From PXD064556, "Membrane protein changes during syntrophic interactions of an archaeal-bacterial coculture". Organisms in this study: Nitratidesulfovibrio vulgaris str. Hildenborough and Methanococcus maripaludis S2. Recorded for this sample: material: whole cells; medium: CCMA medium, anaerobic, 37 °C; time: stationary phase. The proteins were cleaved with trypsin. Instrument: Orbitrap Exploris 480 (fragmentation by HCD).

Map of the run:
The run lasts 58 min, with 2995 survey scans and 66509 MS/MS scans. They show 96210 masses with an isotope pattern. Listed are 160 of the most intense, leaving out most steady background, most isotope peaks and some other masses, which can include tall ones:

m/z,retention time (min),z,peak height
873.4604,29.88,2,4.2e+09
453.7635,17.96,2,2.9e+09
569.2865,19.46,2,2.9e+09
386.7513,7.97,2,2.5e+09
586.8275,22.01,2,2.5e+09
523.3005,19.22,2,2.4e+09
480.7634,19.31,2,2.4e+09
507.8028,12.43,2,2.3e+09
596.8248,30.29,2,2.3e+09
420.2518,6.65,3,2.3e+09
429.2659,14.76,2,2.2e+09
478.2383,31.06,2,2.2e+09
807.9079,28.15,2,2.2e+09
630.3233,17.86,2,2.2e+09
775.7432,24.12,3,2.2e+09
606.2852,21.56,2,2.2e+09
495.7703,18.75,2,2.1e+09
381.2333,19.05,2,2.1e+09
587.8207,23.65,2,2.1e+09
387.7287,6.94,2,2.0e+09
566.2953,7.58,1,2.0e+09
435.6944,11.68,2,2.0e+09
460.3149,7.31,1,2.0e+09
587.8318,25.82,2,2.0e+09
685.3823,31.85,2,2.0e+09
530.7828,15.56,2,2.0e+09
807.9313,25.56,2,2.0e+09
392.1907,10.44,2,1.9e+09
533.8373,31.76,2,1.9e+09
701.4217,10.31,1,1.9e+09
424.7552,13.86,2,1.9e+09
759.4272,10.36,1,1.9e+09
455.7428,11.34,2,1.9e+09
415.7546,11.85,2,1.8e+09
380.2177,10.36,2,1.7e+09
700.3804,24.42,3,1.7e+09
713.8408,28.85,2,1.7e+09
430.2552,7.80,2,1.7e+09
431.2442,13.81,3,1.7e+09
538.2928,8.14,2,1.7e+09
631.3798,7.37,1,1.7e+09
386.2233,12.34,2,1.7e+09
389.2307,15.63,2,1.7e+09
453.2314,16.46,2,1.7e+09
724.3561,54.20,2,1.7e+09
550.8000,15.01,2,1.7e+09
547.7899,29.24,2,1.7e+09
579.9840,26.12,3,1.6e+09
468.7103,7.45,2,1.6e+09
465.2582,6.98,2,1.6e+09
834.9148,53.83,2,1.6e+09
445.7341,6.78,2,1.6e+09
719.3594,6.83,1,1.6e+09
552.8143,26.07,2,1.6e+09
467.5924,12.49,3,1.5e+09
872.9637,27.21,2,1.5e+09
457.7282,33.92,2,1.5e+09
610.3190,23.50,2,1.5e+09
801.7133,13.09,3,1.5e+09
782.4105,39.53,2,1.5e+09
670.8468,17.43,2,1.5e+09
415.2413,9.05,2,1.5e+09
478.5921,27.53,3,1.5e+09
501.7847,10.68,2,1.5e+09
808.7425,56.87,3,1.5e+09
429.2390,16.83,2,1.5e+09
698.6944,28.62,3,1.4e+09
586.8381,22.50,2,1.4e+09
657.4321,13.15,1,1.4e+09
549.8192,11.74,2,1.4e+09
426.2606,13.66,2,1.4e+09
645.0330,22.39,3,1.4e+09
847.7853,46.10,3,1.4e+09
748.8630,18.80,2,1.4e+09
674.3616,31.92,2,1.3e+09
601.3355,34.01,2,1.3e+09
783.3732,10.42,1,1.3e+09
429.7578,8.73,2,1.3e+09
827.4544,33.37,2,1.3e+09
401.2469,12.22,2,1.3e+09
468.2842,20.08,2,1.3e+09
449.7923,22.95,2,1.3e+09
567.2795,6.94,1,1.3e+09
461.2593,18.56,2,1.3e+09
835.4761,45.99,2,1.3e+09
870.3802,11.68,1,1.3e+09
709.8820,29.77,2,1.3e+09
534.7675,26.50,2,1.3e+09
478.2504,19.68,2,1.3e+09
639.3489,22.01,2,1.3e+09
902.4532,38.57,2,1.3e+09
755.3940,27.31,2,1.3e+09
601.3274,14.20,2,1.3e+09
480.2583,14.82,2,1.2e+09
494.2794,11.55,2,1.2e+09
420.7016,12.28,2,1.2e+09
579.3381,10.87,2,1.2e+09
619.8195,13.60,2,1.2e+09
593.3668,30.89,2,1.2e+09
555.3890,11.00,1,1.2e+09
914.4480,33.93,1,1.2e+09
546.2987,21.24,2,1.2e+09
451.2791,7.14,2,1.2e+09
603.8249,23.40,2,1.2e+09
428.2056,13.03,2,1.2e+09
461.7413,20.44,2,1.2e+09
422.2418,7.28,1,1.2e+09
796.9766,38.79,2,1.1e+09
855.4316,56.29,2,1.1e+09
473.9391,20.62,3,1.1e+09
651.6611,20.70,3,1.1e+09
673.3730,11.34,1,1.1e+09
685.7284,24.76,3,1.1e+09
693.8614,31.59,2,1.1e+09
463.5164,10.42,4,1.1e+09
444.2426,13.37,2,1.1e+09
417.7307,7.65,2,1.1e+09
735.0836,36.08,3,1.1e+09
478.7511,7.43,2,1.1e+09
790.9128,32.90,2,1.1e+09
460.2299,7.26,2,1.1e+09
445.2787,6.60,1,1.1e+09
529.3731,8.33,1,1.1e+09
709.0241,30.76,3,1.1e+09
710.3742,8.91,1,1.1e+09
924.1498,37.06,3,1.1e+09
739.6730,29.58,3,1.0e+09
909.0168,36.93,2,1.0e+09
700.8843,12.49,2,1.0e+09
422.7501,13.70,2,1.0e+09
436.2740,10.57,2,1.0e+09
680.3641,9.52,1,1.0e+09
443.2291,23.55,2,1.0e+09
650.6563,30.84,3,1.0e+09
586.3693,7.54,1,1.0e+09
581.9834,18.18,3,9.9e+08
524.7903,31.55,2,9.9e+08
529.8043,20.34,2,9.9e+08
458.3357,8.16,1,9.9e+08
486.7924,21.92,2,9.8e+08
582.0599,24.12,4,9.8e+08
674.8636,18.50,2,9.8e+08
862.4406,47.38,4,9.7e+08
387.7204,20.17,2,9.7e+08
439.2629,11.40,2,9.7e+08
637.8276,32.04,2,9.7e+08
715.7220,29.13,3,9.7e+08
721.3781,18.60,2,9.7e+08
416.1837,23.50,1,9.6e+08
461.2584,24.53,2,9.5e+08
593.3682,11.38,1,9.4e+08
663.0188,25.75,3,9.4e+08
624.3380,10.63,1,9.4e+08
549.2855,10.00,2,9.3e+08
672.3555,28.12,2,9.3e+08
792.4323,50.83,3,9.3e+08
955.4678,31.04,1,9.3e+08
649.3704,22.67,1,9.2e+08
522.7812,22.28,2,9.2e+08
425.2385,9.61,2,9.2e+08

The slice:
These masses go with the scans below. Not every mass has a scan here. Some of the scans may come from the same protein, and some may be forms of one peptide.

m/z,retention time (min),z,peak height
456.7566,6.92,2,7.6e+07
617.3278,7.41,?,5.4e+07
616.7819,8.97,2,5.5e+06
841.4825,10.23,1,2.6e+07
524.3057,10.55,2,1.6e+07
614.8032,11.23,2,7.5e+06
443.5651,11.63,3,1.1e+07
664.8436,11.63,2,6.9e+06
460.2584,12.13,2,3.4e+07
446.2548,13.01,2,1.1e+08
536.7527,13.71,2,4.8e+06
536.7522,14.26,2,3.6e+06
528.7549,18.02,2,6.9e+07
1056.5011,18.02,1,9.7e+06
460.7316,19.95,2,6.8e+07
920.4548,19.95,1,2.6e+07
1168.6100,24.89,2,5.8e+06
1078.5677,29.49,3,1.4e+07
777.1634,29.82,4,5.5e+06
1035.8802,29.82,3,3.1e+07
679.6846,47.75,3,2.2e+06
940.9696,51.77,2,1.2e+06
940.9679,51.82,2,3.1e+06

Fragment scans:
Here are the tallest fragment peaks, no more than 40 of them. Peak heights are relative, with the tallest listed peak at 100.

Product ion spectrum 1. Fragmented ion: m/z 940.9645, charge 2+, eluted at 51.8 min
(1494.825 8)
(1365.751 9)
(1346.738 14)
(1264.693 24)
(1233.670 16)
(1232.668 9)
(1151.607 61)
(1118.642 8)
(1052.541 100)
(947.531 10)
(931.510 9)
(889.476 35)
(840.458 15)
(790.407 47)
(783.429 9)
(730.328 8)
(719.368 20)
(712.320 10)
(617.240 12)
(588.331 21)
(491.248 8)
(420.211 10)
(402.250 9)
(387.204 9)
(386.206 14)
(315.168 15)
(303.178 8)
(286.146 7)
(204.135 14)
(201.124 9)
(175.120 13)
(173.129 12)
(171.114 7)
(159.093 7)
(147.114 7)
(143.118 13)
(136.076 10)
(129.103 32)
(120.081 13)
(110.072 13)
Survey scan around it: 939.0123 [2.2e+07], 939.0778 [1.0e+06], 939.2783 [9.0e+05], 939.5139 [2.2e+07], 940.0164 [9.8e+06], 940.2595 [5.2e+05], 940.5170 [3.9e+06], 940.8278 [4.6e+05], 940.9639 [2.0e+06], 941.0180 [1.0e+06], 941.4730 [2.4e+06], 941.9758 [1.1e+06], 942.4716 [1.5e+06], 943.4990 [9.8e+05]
Top candidate: GLDDDTLVYVAMWVQR, probability 0.90
From: Uncharacterized protein (DVU_1005, Q72DC4, Nitratidesulfovibrio vulgaris)
Assigned peaks:
  1052.541 y8
  1151.607 y9
  790.407 y6
  889.476 y7
  1264.693 y10
  588.331 y4
  719.368 y5
  175.120 y1
  143.118 a2
  617.240 b6
  136.076 Imm-Y
  712.320 b7-H2O
  1365.751 y11
  402.250 y3
  303.178 y2
  730.328 b7
  171.114 b2
  159.093 Imm-W

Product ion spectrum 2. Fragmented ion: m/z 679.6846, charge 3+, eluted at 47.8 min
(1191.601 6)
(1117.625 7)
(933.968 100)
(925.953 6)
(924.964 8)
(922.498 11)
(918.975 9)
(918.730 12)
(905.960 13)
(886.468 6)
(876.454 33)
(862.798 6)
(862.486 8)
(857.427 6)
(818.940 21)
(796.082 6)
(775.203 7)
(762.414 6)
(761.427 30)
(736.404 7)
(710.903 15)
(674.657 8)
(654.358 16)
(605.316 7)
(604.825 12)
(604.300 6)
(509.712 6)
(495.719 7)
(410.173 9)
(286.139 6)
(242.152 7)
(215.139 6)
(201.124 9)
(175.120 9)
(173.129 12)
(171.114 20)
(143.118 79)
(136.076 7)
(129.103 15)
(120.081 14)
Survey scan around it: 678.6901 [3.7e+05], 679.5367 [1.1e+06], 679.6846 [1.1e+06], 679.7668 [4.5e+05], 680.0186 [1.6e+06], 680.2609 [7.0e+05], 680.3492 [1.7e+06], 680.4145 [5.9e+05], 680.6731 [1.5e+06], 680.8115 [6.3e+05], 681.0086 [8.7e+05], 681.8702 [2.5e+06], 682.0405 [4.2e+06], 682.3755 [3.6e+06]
Top candidate: GLDDDTLVYVAMWVQRR, probability 0.99
From: Uncharacterized protein (DVU_1005, Q72DC4, Nitratidesulfovibrio vulgaris)
Assigned peaks:
  933.968 y15^2
  143.118 a2
  876.454 y14^2
  761.427 y12^2
  818.940 y13^2
  171.114 b2
  654.358 y10^2
  710.903 y11^2
  604.825 y9^2
  175.120 y1
  924.964 y15-H2O^2
  136.076 Imm-Y
  286.139 b3
  215.139 int. TL

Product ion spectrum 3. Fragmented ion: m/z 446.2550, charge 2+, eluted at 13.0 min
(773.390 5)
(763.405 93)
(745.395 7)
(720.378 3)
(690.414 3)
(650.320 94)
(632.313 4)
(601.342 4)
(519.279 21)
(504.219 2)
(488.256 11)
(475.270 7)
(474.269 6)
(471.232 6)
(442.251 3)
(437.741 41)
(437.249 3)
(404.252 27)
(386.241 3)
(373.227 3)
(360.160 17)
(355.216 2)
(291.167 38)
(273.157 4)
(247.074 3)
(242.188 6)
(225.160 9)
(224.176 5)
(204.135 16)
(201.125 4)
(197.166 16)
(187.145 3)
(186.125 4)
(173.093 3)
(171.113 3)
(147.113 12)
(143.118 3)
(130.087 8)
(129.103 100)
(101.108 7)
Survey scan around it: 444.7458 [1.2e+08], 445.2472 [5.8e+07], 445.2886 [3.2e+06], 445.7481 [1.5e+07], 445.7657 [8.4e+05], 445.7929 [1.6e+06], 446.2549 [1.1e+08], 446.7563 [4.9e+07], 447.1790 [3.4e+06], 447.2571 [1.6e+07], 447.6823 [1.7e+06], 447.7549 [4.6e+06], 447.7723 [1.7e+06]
Top candidate: KLMDISGK, probability 0.99
From: Uncharacterized protein (DVU_1005, Q72DC4, Nitratidesulfovibrio vulgaris)
Assigned peaks:
  129.103 y1-H2O
  650.320 y6
  763.405 y7
  437.741 precursor-NH3^2
  291.167 y3
  404.252 y4
  519.279 y5
  360.160 int. LMD
  204.135 y2
  147.113 y1
  488.256 b4
  225.160 b2-NH3
  130.087 y1-NH3
  101.108 a1
  745.395 b7
  242.188 b2
  471.232 b4-NH3
  224.176 b2-H2O
  186.125 y2-H2O
  601.342 b5
  632.313 y6-H2O
  273.157 y3-H2O
  201.125 int. IS
  373.227 b3
  247.074 int. MD
  437.249 precursor-H2O^2
  386.241 y4-H2O
  355.216 b3-H2O

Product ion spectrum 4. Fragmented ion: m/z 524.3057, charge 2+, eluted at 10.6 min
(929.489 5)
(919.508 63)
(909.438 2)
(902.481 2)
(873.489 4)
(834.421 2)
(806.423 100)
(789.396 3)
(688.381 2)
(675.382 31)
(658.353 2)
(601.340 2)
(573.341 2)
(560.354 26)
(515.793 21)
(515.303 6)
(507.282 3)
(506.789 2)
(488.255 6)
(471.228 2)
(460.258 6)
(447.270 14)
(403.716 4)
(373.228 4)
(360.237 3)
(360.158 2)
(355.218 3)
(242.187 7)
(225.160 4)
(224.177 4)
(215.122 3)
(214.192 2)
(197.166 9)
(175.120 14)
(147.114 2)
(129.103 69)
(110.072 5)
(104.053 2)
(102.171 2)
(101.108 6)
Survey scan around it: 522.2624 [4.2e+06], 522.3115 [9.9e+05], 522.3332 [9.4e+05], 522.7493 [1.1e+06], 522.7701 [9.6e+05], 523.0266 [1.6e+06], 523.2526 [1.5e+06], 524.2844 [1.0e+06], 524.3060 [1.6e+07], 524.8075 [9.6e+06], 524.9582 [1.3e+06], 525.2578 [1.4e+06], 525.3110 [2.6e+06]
Relative to scan 3, the neutral mass is about 156.10 Da heavier. Shared peaks include scan 3's b2, b3, b4 and b5. Shifted by that mass: scan 3's y2 to 360.237 (y3 here), y3 to 447.270 (y4 here), y4 to 560.354 (y5 here), y5 to 675.382 (y6 here), y6 to 806.423 (y7 here).
Top candidate: KLMDISGKR, probability 0.99
From: Uncharacterized protein (DVU_1005, Q72DC4, Nitratidesulfovibrio vulgaris)
Assigned peaks:
  806.423 y7
  919.508 y8
  675.382 y6
  560.354 y5
  515.793 precursor-NH3^2
  175.120 y1
  447.270 y4
  242.187 b2
  101.108 a1
  515.303 precursor-H2O^2
  488.255 b4
  460.258 y8^2
  225.160 b2-NH3
  403.716 y7^2
  224.177 b2-H2O
  373.228 b3
  873.489 b8
  789.396 y7-NH3
  360.237 y3
  355.218 b3-H2O
  601.340 b5
  902.481 y8-NH3
  214.192 a2
  360.158 int. LMD
  471.228 b4-NH3
  658.353 y6-NH3
  104.053 Imm-M

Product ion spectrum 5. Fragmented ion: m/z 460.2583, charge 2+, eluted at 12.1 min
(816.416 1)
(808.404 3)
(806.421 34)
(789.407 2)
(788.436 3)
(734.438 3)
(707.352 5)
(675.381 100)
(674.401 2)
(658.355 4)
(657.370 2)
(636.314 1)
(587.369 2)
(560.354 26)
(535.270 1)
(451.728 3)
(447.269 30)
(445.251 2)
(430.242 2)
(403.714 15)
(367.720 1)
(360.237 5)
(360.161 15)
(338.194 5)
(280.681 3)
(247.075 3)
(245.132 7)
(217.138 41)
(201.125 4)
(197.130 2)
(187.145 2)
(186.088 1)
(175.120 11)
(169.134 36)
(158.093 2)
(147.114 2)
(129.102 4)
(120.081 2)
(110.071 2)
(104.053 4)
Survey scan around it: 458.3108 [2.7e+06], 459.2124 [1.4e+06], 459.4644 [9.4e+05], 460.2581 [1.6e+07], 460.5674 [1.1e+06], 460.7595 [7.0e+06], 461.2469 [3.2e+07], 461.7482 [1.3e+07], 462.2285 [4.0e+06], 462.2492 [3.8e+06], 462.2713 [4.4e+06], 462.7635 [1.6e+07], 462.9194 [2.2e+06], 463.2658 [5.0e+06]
Compared with scan 4, this peptide measures about 128.09 Da lighter. Shared peaks include that scan's y1, y3, y4, y5, y6, y7 and y7^2. Shifted by that mass: scan 4's b3 to 245.132 (b2 here), b4 to 360.161 (b3 here).
Top candidate: LMDISGKR, probability 0.99
From: Uncharacterized protein (DVU_1005, Q72DC4, Nitratidesulfovibrio vulgaris)
Assigned peaks:
  675.381 y6
  217.138 a2
  806.421 y7
  447.269 y4
  560.354 y5
  360.161 b3
  403.714 y7^2
  175.120 y1
  245.132 b2
  338.194 y6^2
  360.237 y3
  658.355 y6-NH3
  104.053 Imm-M
  201.125 int. IS
  247.075 int. MD
  280.681 y5^2
  158.093 y1-NH3
  657.370 y6-H2O
  430.242 y4-NH3
Probable second peptide in the scan: ITATTAMGR (2+), giving y5 535.270, y6 636.314, y7 707.352, y8 808.404

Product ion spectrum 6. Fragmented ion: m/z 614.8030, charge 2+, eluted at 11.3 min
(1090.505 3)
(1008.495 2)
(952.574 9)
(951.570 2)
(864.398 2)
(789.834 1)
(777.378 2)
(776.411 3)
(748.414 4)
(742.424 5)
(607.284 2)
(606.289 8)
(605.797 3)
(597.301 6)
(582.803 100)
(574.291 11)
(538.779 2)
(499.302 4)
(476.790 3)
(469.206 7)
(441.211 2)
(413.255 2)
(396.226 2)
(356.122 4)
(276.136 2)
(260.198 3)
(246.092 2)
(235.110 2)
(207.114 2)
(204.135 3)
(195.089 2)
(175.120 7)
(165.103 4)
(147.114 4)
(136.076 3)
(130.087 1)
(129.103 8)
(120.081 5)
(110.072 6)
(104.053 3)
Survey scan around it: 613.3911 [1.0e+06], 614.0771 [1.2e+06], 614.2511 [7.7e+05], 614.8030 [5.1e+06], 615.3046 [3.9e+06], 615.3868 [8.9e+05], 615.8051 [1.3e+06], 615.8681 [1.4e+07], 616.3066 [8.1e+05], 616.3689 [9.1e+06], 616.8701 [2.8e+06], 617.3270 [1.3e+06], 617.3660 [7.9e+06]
Top candidate: RYQQSIM(ox)MR, probability 0.50; RYQQSIMM(ox)R, probability 0.40
The fragments leave the site open.
From: Uncharacterized protein (DVU_1005, Q72DC4, Nitratidesulfovibrio vulgaris)
Assigned peaks for the first candidate:
  582.803 precursor-CH4SO^2
  606.289 precursor-NH3^2
  175.120 y1
  748.414 a6
  136.076 Imm-Y
  605.797 precursor-H2O^2
  104.053 Imm-M
  776.411 b6
  1008.495 y8-CH4SO

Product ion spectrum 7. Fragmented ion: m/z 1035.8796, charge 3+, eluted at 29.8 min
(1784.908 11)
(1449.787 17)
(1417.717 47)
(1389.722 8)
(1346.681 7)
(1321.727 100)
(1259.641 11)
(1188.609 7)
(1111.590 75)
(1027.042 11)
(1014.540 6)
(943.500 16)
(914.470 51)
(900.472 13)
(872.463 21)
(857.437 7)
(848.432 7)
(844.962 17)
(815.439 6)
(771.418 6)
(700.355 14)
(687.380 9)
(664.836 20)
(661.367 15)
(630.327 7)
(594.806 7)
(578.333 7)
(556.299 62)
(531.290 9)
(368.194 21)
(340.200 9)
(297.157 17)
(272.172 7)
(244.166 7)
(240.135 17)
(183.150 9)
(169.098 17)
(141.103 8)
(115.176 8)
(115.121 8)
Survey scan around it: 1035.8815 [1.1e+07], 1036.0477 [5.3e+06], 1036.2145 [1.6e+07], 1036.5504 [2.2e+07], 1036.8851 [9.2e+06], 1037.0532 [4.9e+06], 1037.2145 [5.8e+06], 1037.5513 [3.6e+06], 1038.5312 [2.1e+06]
Top candidate: LAGDLGSRFEAAASAPAAGAPLPAAGGAGVSATPR, probability 0.90
From: Uncharacterized protein (DVU_1005, Q72DC4, Nitratidesulfovibrio vulgaris)
Assigned peaks:
  1321.727 y15
  1111.590 y13
  556.299 y13^2
  1417.717 b15
  368.194 int. PAAGA
  872.463 y10
  664.836 b14-H2O^2
  297.157 int. PAAG
  169.098 int. AP
  844.962 y20^2
  240.135 int. APA
  1449.787 y17
  943.500 y11
  661.367 y15^2
  700.355 b15-H2O^2
  900.472 b9-NH3
  1784.908 b20
  1259.641 b13
  531.290 y5
  687.380 y7
  1389.722 a15
  141.103 int. AP-CO
  1188.609 b12
  1346.681 b14
  594.806 b12^2
  857.437 b19^2
  272.172 y2
  630.327 b13^2
  848.432 b19-H2O^2
  815.439 y9
  1014.540 y12

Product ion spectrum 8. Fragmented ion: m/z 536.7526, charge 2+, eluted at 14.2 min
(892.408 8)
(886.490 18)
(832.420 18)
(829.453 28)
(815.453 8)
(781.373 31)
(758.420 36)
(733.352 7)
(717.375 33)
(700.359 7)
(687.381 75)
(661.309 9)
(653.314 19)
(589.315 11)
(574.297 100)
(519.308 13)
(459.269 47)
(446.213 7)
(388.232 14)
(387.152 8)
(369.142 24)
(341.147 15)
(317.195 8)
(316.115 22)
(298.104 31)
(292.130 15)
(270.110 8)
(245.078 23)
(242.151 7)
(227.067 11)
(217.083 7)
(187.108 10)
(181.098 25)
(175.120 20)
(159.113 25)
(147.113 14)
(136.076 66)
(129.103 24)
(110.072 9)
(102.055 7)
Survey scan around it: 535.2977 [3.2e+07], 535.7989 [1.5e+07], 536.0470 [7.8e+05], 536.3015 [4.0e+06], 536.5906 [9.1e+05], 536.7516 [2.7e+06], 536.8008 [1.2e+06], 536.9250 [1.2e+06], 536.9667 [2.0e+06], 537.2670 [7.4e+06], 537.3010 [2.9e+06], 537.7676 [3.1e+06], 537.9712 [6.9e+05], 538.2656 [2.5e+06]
Top candidate: YQQSIM(ox)MR, probability 0.45; YQQSIMM(ox)R, probability 0.40
The fragments leave the site open.
From: Uncharacterized protein (DVU_1005, Q72DC4, Nitratidesulfovibrio vulgaris)
Assigned peaks for the first candidate:
  136.076 Imm-Y
  717.375 y6-CH4SO
  781.373 y6
  175.120 y1
  653.314 y5
  292.130 b2
  589.315 y5-CH4SO
  892.408 y7-NH3
  446.213 y7-H2O^2

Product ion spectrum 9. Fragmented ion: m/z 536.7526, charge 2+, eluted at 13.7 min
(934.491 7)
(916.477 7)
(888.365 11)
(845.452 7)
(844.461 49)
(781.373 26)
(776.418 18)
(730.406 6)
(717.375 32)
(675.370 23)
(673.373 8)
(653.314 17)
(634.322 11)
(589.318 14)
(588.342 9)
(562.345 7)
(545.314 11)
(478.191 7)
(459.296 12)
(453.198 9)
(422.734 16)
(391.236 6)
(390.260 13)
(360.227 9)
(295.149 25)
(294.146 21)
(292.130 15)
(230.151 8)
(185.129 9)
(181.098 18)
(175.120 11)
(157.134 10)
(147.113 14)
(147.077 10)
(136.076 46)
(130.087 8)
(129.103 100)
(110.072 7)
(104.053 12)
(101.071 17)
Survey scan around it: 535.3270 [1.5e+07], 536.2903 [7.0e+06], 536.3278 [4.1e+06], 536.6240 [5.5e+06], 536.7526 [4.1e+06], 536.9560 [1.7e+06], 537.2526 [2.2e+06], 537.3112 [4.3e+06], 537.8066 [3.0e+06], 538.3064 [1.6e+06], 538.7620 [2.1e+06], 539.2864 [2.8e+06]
Top candidate: YQQSIMM(ox)R, probability 0.50; YQQSIM(ox)MR, probability 0.45
The fragments leave the site open.
From: Uncharacterized protein (DVU_1005, Q72DC4, Nitratidesulfovibrio vulgaris)
Assigned peaks for the first candidate:
  136.076 Imm-Y
  717.375 y6-CH4SO
  781.373 y6
  101.071 Imm-Q
  653.314 y5
  292.130 b2
  589.318 y5-CH4SO
  104.053 Imm-M
  175.120 y1
  453.198 y3
Probable second peptide in the scan: KIATMQGTTSEVNVK (3+), giving y1 147.113, y3 360.227, y4 459.296, b5 545.314, y5 588.342, b6 673.373, y6 675.370, y7 776.418, y9 934.491

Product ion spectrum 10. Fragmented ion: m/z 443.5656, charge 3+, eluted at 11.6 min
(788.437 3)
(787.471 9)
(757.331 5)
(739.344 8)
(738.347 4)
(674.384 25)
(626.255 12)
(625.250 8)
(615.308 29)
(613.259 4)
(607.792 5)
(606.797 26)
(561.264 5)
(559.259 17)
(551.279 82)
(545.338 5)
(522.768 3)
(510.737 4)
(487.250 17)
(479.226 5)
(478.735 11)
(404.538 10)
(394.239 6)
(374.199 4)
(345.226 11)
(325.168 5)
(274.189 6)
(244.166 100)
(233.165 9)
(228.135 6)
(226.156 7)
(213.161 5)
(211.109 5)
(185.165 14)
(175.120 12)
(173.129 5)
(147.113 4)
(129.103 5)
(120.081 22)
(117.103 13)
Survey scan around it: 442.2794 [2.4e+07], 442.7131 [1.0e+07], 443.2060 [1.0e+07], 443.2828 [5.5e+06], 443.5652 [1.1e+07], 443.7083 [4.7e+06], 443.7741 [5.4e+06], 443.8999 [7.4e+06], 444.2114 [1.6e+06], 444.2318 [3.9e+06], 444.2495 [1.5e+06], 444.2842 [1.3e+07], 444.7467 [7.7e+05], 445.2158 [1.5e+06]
Top candidate: VQGAPERMDAVR, probability 0.99
From: Uncharacterized protein (DVU_1005, Q72DC4, Nitratidesulfovibrio vulgaris)
Assigned peaks:
  551.279 y10^2
  615.308 y11^2
  606.797 y11-NH3^2
  487.250 y8^2
  175.120 y1
  478.735 y8-NH3^2
  345.226 y3
  228.135 b2
  274.189 y2
  211.109 b2-NH3
  374.199 y6^2
  522.768 y9^2

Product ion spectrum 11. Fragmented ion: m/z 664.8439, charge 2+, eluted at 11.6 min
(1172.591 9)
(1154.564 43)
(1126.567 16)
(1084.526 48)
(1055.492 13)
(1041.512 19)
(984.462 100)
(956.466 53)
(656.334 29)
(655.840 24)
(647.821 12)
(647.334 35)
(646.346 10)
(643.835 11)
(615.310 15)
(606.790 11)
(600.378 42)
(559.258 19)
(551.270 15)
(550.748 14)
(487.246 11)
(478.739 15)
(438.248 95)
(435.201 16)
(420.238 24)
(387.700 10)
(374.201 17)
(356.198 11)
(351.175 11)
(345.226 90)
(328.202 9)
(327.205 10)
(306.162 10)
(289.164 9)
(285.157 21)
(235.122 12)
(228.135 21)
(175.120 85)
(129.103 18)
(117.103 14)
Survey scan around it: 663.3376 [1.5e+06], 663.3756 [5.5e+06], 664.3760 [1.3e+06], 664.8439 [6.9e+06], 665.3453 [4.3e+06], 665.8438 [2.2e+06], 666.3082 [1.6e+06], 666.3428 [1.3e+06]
Same neutral mass as scan 10, in a different charge state and at about the same time. The peaks in common include scan 10's b2, y1, y3, y6^2, y8^2, y10^2 and y11^2.
Top candidate: VQGAPERMDAVR, probability 0.99
From: Uncharacterized protein (DVU_1005, Q72DC4, Nitratidesulfovibrio vulgaris)
Assigned peaks:
  984.462 b9
  345.226 y3
  175.120 y1
  956.466 y8-NH3
  1084.526 y10-NH3
  1154.564 b11
  656.334 precursor-NH3^2
  655.840 precursor-H2O^2
  285.157 b3
  228.135 b2
  374.201 y6^2
  1126.567 a11
  478.739 y8-NH3^2
  551.270 y10^2
  615.310 y11^2
  1055.492 b10
  487.246 y8^2
  606.790 y11-NH3^2
  356.198 b4
  328.202 y3-NH3

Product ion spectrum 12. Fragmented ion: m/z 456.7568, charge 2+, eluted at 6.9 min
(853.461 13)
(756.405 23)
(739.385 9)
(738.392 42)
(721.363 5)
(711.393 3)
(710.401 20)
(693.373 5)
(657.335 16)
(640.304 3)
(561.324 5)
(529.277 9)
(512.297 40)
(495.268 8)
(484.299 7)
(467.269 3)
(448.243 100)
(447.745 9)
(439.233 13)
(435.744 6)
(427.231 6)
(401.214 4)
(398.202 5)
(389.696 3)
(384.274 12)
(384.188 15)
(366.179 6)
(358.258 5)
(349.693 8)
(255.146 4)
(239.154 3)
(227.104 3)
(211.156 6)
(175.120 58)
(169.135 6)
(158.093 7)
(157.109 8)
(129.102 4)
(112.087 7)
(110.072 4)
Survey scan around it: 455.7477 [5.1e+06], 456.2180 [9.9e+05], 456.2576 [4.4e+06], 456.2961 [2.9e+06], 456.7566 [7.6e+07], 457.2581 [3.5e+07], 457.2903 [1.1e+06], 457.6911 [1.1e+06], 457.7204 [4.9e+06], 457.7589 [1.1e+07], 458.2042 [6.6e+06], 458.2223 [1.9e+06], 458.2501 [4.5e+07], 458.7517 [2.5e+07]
Top candidate: RVQGAPER, probability 0.99
From: Uncharacterized protein (DVU_1005, Q72DC4, Nitratidesulfovibrio vulgaris)
Assigned peaks:
  448.243 precursor-NH3^2
  175.120 y1
  738.392 b7
  512.297 b5
  756.405 y7
  710.401 a7
  657.335 y6
  384.188 y3-NH3
  447.745 precursor-H2O^2
  739.385 y7-NH3
  529.277 y5
  495.268 b5-NH3
  157.109 y1-H2O
  112.087 Imm-R-NH3
  484.299 a5
  158.093 y1-NH3
  721.363 b7-NH3
  401.214 y3
  640.304 y6-NH3
  227.104 int. PE
  239.154 b2-NH3

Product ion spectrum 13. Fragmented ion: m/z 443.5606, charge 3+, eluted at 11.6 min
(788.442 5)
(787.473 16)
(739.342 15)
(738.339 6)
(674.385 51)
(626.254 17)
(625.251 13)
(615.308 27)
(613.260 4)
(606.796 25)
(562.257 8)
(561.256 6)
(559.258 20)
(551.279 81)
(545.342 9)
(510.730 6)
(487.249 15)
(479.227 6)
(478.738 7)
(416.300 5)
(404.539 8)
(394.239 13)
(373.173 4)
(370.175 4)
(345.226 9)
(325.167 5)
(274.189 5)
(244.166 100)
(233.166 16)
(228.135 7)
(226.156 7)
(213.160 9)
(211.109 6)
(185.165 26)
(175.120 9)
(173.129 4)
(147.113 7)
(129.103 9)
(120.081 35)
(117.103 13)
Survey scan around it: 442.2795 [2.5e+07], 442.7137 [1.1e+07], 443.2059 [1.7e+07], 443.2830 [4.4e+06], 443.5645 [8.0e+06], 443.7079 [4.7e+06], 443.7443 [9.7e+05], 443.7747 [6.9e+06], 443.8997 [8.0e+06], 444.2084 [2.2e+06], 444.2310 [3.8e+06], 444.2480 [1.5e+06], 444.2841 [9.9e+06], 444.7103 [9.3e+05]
The same neutral mass as scan 11, in a different charge state and at about the same time. Recurring here: that scan's b2, y1, y3, y8^2, y10^2 and y11^2.
Top candidate: VQGAPERMDAVR, probability 0.90
From: Uncharacterized protein (DVU_1005, Q72DC4, Nitratidesulfovibrio vulgaris)
Assigned peaks:
  551.279 y10^2
  615.308 y11^2
  606.796 y11-NH3^2
  487.249 y8^2
  175.120 y1
  345.226 y3
  478.738 y8-NH3^2
  228.135 b2
  211.109 b2-NH3
  274.189 y2

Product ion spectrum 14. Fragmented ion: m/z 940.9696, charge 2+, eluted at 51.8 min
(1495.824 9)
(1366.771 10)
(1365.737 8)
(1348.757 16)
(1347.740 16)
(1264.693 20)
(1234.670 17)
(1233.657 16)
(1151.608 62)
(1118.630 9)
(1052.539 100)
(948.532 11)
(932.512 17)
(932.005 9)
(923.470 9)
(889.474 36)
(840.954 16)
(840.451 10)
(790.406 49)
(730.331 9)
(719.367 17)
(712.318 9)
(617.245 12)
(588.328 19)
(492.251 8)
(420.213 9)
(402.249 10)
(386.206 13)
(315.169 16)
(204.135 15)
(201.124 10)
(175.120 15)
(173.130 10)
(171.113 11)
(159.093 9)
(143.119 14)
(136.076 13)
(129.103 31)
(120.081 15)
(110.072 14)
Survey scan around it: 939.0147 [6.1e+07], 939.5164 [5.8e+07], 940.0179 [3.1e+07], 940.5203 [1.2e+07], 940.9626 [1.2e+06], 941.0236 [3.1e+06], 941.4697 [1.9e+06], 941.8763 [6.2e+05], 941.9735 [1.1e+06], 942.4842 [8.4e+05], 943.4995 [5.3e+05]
Same precursor as scan 1 and at about the same time. Recurring here: that scan's y4, y5, y6, y7, y8, y9, y10 and y11.
Top candidate: GLDDDTLVYVAMWVQR, probability 0.99
From: Uncharacterized protein (DVU_1005, Q72DC4, Nitratidesulfovibrio vulgaris)
Assigned peaks:
  1052.539 y8
  1151.608 y9
  790.406 y6
  889.474 y7
  1264.693 y10
  588.328 y4
  719.367 y5
  1347.740 y11-H2O
  175.120 y1
  143.119 a2
  136.076 Imm-Y
  617.245 b6
  171.113 b2
  402.249 y3
  159.093 Imm-W
  730.331 b7
  712.318 b7-H2O
  1365.737 y11

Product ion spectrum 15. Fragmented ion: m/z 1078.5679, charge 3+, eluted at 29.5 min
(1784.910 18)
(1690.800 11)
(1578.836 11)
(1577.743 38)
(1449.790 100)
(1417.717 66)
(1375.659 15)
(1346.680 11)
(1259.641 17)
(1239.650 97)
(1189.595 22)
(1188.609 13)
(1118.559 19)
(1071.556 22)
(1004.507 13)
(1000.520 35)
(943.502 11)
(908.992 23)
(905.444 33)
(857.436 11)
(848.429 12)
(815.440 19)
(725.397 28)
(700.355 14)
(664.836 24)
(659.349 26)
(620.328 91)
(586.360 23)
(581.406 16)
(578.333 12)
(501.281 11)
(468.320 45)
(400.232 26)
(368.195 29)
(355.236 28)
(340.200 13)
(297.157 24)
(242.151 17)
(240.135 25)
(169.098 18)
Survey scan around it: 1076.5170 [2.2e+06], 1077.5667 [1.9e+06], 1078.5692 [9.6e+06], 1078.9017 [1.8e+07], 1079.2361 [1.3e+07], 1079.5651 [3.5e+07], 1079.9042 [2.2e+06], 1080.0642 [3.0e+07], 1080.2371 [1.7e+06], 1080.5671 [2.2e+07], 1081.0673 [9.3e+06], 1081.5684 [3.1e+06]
Against scan 7, the neutral mass is about 128.06 Da heavier. Shared peaks include that scan's b12, b13, b14, b15, b19^2 and b20. Shifted by that mass: that scan's y2 to 400.232 (y3 here), y5 to 659.349 (y6 here), y7 to 815.440 (y8 here), y9 to 943.502 (y10 here), y10 to 1000.520 (y11 here).
Top candidate: LAGDLGSRFEAAASAPAAGAPLPAAGGAGVSATPRQ, probability 0.90
From: Uncharacterized protein (DVU_1005, Q72DC4, Nitratidesulfovibrio vulgaris)
Assigned peaks:
  1449.790 y16
  1239.650 y14
  620.328 y14^2
  1417.717 b15
  1000.520 y11
  368.195 int. PAAGA
  725.397 y16^2
  400.232 y3
  659.349 y6
  240.135 int. APA
  297.157 int. PAAG
  664.836 b14-H2O^2
  908.992 y21^2
  1071.556 y12
  815.440 y8
  1784.910 b20
  169.098 int. AP
  1259.641 b13
  242.151 b3
  700.355 b15-H2O^2
  1188.609 b12
  848.429 b19-H2O^2
  1346.680 b14
  857.436 b19^2
  501.281 y4
  943.502 y10
Probable second peptide in the scan: AAVILISDGEANVGM(ox)DPVTAAK (2+), giving b4 355.236, b5 468.320, b6 581.406, y6 586.360, y9 905.444, y10 1004.507, y11 1118.559, y12 1189.595, y14 1375.659, y17 1690.800

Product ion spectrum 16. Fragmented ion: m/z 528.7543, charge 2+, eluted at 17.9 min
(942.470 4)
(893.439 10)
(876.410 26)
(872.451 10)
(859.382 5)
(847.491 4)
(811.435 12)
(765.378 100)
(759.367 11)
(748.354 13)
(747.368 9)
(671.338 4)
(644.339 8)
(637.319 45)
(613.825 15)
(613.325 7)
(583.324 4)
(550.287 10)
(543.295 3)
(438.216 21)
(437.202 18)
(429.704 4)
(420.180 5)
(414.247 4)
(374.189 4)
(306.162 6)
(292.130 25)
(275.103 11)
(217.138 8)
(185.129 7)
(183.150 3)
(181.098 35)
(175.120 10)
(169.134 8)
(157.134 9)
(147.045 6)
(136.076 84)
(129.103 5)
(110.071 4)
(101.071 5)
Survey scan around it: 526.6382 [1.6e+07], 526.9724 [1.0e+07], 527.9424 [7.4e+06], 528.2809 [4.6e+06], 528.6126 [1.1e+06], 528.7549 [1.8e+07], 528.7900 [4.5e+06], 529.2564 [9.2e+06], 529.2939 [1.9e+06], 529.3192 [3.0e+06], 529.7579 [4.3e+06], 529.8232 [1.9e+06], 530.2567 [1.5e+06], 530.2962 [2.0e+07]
Top candidate: YQQSIMMR, probability 0.99
From: Uncharacterized protein (DVU_1005, Q72DC4, Nitratidesulfovibrio vulgaris)
Assigned peaks:
  765.378 y6
  136.076 Imm-Y
  637.319 y5
  876.410 y7-NH3
  292.130 b2
  438.216 y7-H2O^2
  437.202 y3
  748.354 y6-NH3
  275.103 b2-NH3
  550.287 y4
  893.439 y7
  175.120 y1
  747.368 y6-H2O
  306.162 y2
  101.071 Imm-Q
  374.189 y6-H2O^2

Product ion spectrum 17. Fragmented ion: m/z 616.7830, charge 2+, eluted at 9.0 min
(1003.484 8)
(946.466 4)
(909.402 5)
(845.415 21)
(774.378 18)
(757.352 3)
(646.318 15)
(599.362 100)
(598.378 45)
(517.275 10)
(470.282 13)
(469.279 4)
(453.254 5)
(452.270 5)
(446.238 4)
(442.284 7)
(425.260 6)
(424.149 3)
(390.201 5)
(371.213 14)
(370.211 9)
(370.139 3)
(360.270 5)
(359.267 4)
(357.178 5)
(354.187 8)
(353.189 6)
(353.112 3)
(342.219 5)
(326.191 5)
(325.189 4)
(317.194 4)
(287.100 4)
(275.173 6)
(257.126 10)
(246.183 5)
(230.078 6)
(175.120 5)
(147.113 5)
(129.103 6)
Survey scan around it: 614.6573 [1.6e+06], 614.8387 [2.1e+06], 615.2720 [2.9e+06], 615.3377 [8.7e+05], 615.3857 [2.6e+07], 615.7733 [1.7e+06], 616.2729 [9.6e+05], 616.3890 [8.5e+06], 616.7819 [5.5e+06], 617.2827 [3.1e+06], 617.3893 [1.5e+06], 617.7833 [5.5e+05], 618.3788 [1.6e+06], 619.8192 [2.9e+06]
Top candidate: DNGTAQEAEAAR, probability 0.99
From: Uncharacterized protein (DVU_1005, Q72DC4, Nitratidesulfovibrio vulgaris)
Assigned peaks:
  845.415 y8
  774.378 y7
  646.318 y6
  517.275 y5
  1003.484 y10
  230.078 b2
  175.120 y1
  946.466 y9
  317.194 y3
  446.238 y4
  287.100 b3
  757.352 y7-NH3
  370.139 b4-H2O

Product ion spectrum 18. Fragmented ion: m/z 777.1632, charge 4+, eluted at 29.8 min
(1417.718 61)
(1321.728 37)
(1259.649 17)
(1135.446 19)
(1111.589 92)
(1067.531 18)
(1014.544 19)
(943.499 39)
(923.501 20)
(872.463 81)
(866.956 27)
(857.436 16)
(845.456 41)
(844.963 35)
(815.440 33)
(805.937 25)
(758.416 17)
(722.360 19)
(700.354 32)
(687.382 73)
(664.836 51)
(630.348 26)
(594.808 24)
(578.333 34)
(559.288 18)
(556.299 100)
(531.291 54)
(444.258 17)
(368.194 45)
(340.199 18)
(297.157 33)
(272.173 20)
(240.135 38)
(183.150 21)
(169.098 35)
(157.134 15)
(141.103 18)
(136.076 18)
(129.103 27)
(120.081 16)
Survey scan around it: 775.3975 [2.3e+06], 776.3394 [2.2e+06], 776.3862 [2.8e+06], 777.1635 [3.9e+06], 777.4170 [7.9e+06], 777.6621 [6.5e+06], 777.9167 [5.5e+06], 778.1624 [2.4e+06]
Same neutral mass as scan 7, in a different charge state and at about the same time. Shared peaks include scan 7's y9, y10, y11, y12, y13, y13^2, y15 and y20^2.
Top candidate: LAGDLGSRFEAAASAPAAGAPLPAAGGAGVSATPR, probability 0.99
From: Uncharacterized protein (DVU_1005, Q72DC4, Nitratidesulfovibrio vulgaris)
Assigned peaks:
  556.299 y13^2
  1111.589 y13
  872.463 y10
  687.382 y7
  1417.718 b15
  531.291 y5
  664.836 b14-H2O^2
  368.194 int. PAAGA
  943.499 y11
  240.135 int. APA
  1321.728 y15
  169.098 int. AP
  844.963 y20^2
  297.157 int. PAAG
  815.440 y9
  700.354 b15-H2O^2
  594.808 b12^2
  272.173 y2
  1014.544 y12
  559.288 b11^2
  141.103 int. AP-CO
  758.416 y8
  1259.649 b13
  444.258 y4
  857.436 b19^2
  120.081 Imm-F
  157.134 a2

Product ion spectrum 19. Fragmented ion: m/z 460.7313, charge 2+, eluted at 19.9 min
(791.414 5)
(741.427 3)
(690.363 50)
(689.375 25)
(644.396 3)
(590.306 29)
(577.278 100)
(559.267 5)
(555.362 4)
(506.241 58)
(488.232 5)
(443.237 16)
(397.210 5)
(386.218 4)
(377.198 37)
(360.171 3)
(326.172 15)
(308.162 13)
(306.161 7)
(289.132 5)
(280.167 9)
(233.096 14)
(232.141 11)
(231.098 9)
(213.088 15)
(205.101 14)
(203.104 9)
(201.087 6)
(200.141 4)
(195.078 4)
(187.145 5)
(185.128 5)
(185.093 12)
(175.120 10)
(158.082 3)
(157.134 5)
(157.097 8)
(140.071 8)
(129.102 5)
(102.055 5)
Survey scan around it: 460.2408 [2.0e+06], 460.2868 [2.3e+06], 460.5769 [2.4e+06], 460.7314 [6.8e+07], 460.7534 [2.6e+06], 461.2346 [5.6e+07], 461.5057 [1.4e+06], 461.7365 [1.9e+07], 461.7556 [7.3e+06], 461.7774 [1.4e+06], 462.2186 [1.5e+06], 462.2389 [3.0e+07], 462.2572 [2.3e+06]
Top candidate: ETLAEAMR, probability 0.99
From: Uncharacterized protein (DVU_1005, Q72DC4, Nitratidesulfovibrio vulgaris)
Assigned peaks:
  577.278 y5
  506.241 y4
  690.363 y6
  377.198 y3
  213.088 b2-H2O
  326.172 b3-H2O
  175.120 y1
  203.104 a2
  231.098 b2
  306.161 y2
  201.087 int. AE
  791.414 y7
  157.134 int. LA-CO
  102.055 a1
  185.128 int. LA
  397.210 b4-H2O
  488.232 y4-H2O
  289.132 y2-NH3
  559.267 y5-H2O
  360.171 y3-NH3
Probable second peptide in the scan: TMVFGPGGR (2+), giving y2 232.141, b2 233.096, y4 386.218, y5 443.237, y6 590.306, y7 689.375

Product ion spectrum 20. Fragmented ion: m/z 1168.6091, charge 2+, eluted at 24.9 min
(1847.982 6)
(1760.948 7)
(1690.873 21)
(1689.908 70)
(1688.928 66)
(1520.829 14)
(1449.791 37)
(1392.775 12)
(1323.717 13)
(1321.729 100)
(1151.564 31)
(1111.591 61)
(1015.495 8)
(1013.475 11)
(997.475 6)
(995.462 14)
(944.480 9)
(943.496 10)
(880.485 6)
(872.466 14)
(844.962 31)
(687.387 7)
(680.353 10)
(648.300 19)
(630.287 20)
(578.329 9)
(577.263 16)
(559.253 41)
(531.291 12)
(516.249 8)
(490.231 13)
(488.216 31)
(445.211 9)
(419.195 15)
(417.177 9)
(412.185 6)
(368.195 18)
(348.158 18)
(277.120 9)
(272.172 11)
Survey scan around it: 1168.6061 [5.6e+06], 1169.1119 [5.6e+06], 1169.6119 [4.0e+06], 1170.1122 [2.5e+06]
Compared with scan 7, this peptide measures about 769.41 Da lighter. Shared peaks include that scan's y5, y7, y10, y11, y13, y15, y17 and y20^2. Shifted by that mass: that scan's b12 to 419.195 (b4 here), b13 to 490.231 (b5 here), b14 to 577.263 (b6 here), b15 to 648.300 (b7 here), b20 to 1015.495 (b12 here).
Top candidate: FEAAASAPAAGAPLPAAGGAGVSATPR, probability 0.99
From: Uncharacterized protein (DVU_1005, Q72DC4, Nitratidesulfovibrio vulgaris)
Assigned peaks:
  1321.729 y15
  1688.928 y20
  1111.591 y13
  559.253 b6-H2O
  1449.791 y17
  844.962 y20^2
  630.287 b7-H2O
  648.300 b7
  368.195 int. PAAGA
  348.158 b3
  577.263 b6
  419.195 b4
  872.466 y10
  1520.829 y18
  490.231 b5
  1392.775 y16
  531.291 y5
  272.172 y2
  943.496 y11
  277.120 b2
  1015.495 b12
  687.387 y7
  880.485 y21^2
  997.475 b12-H2O

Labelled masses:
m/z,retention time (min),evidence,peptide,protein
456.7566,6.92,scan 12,RVQGAPER,Uncharacterized protein (Q72DC4)
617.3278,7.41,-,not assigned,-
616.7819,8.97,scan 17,DNGTAQEAEAAR,Uncharacterized protein (Q72DC4)
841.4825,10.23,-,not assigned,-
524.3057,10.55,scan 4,KLMDISGKR,Uncharacterized protein (Q72DC4)
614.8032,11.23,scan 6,RYQQSIM(ox)MR (site uncertain),Uncharacterized protein (Q72DC4)
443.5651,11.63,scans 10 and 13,VQGAPERMDAVR,Uncharacterized protein (Q72DC4)
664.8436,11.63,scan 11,VQGAPERMDAVR,Uncharacterized protein (Q72DC4)
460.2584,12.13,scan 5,LMDISGKR,Uncharacterized protein (Q72DC4)
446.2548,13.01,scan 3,KLMDISGK,Uncharacterized protein (Q72DC4)
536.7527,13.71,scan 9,YQQSIMM(ox)R (site uncertain),Uncharacterized protein (Q72DC4)
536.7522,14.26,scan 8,YQQSIM(ox)MR (site uncertain),Uncharacterized protein (Q72DC4)
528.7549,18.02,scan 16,YQQSIMMR,Uncharacterized protein (Q72DC4)
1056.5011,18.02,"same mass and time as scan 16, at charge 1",YQQSIMMR,Uncharacterized protein (Q72DC4)
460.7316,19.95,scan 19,ETLAEAMR,Uncharacterized protein (Q72DC4)
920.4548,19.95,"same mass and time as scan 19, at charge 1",ETLAEAMR,Uncharacterized protein (Q72DC4)
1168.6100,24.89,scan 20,FEAAASAPAAGAPLPAAGGAGVSATPR,Uncharacterized protein (Q72DC4)
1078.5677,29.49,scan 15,LAGDLGSRFEAAASAPAAGAPLPAAGGAGVSATPRQ,Uncharacterized protein (Q72DC4)
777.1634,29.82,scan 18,LAGDLGSRFEAAASAPAAGAPLPAAGGAGVSATPR,Uncharacterized protein (Q72DC4)
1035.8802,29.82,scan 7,LAGDLGSRFEAAASAPAAGAPLPAAGGAGVSATPR,Uncharacterized protein (Q72DC4)
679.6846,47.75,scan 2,GLDDDTLVYVAMWVQRR,Uncharacterized protein (Q72DC4)
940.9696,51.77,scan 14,GLDDDTLVYVAMWVQR,Uncharacterized protein (Q72DC4)
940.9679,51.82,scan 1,GLDDDTLVYVAMWVQR,Uncharacterized protein (Q72DC4)

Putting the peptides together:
- Scans 1, 2, 3, 4, 5, 6, 7, 8, 9, 10, 11, 12, 13, 14, 15, 16, 17, 18, 19 and 20: 14 peptides of Uncharacterized protein (DVU_1005, Q72DC4, Nitratidesulfovibrio vulgaris). These scans cover residues 291-319, 324-331, 338-366 and 371-406 of its 406 residues.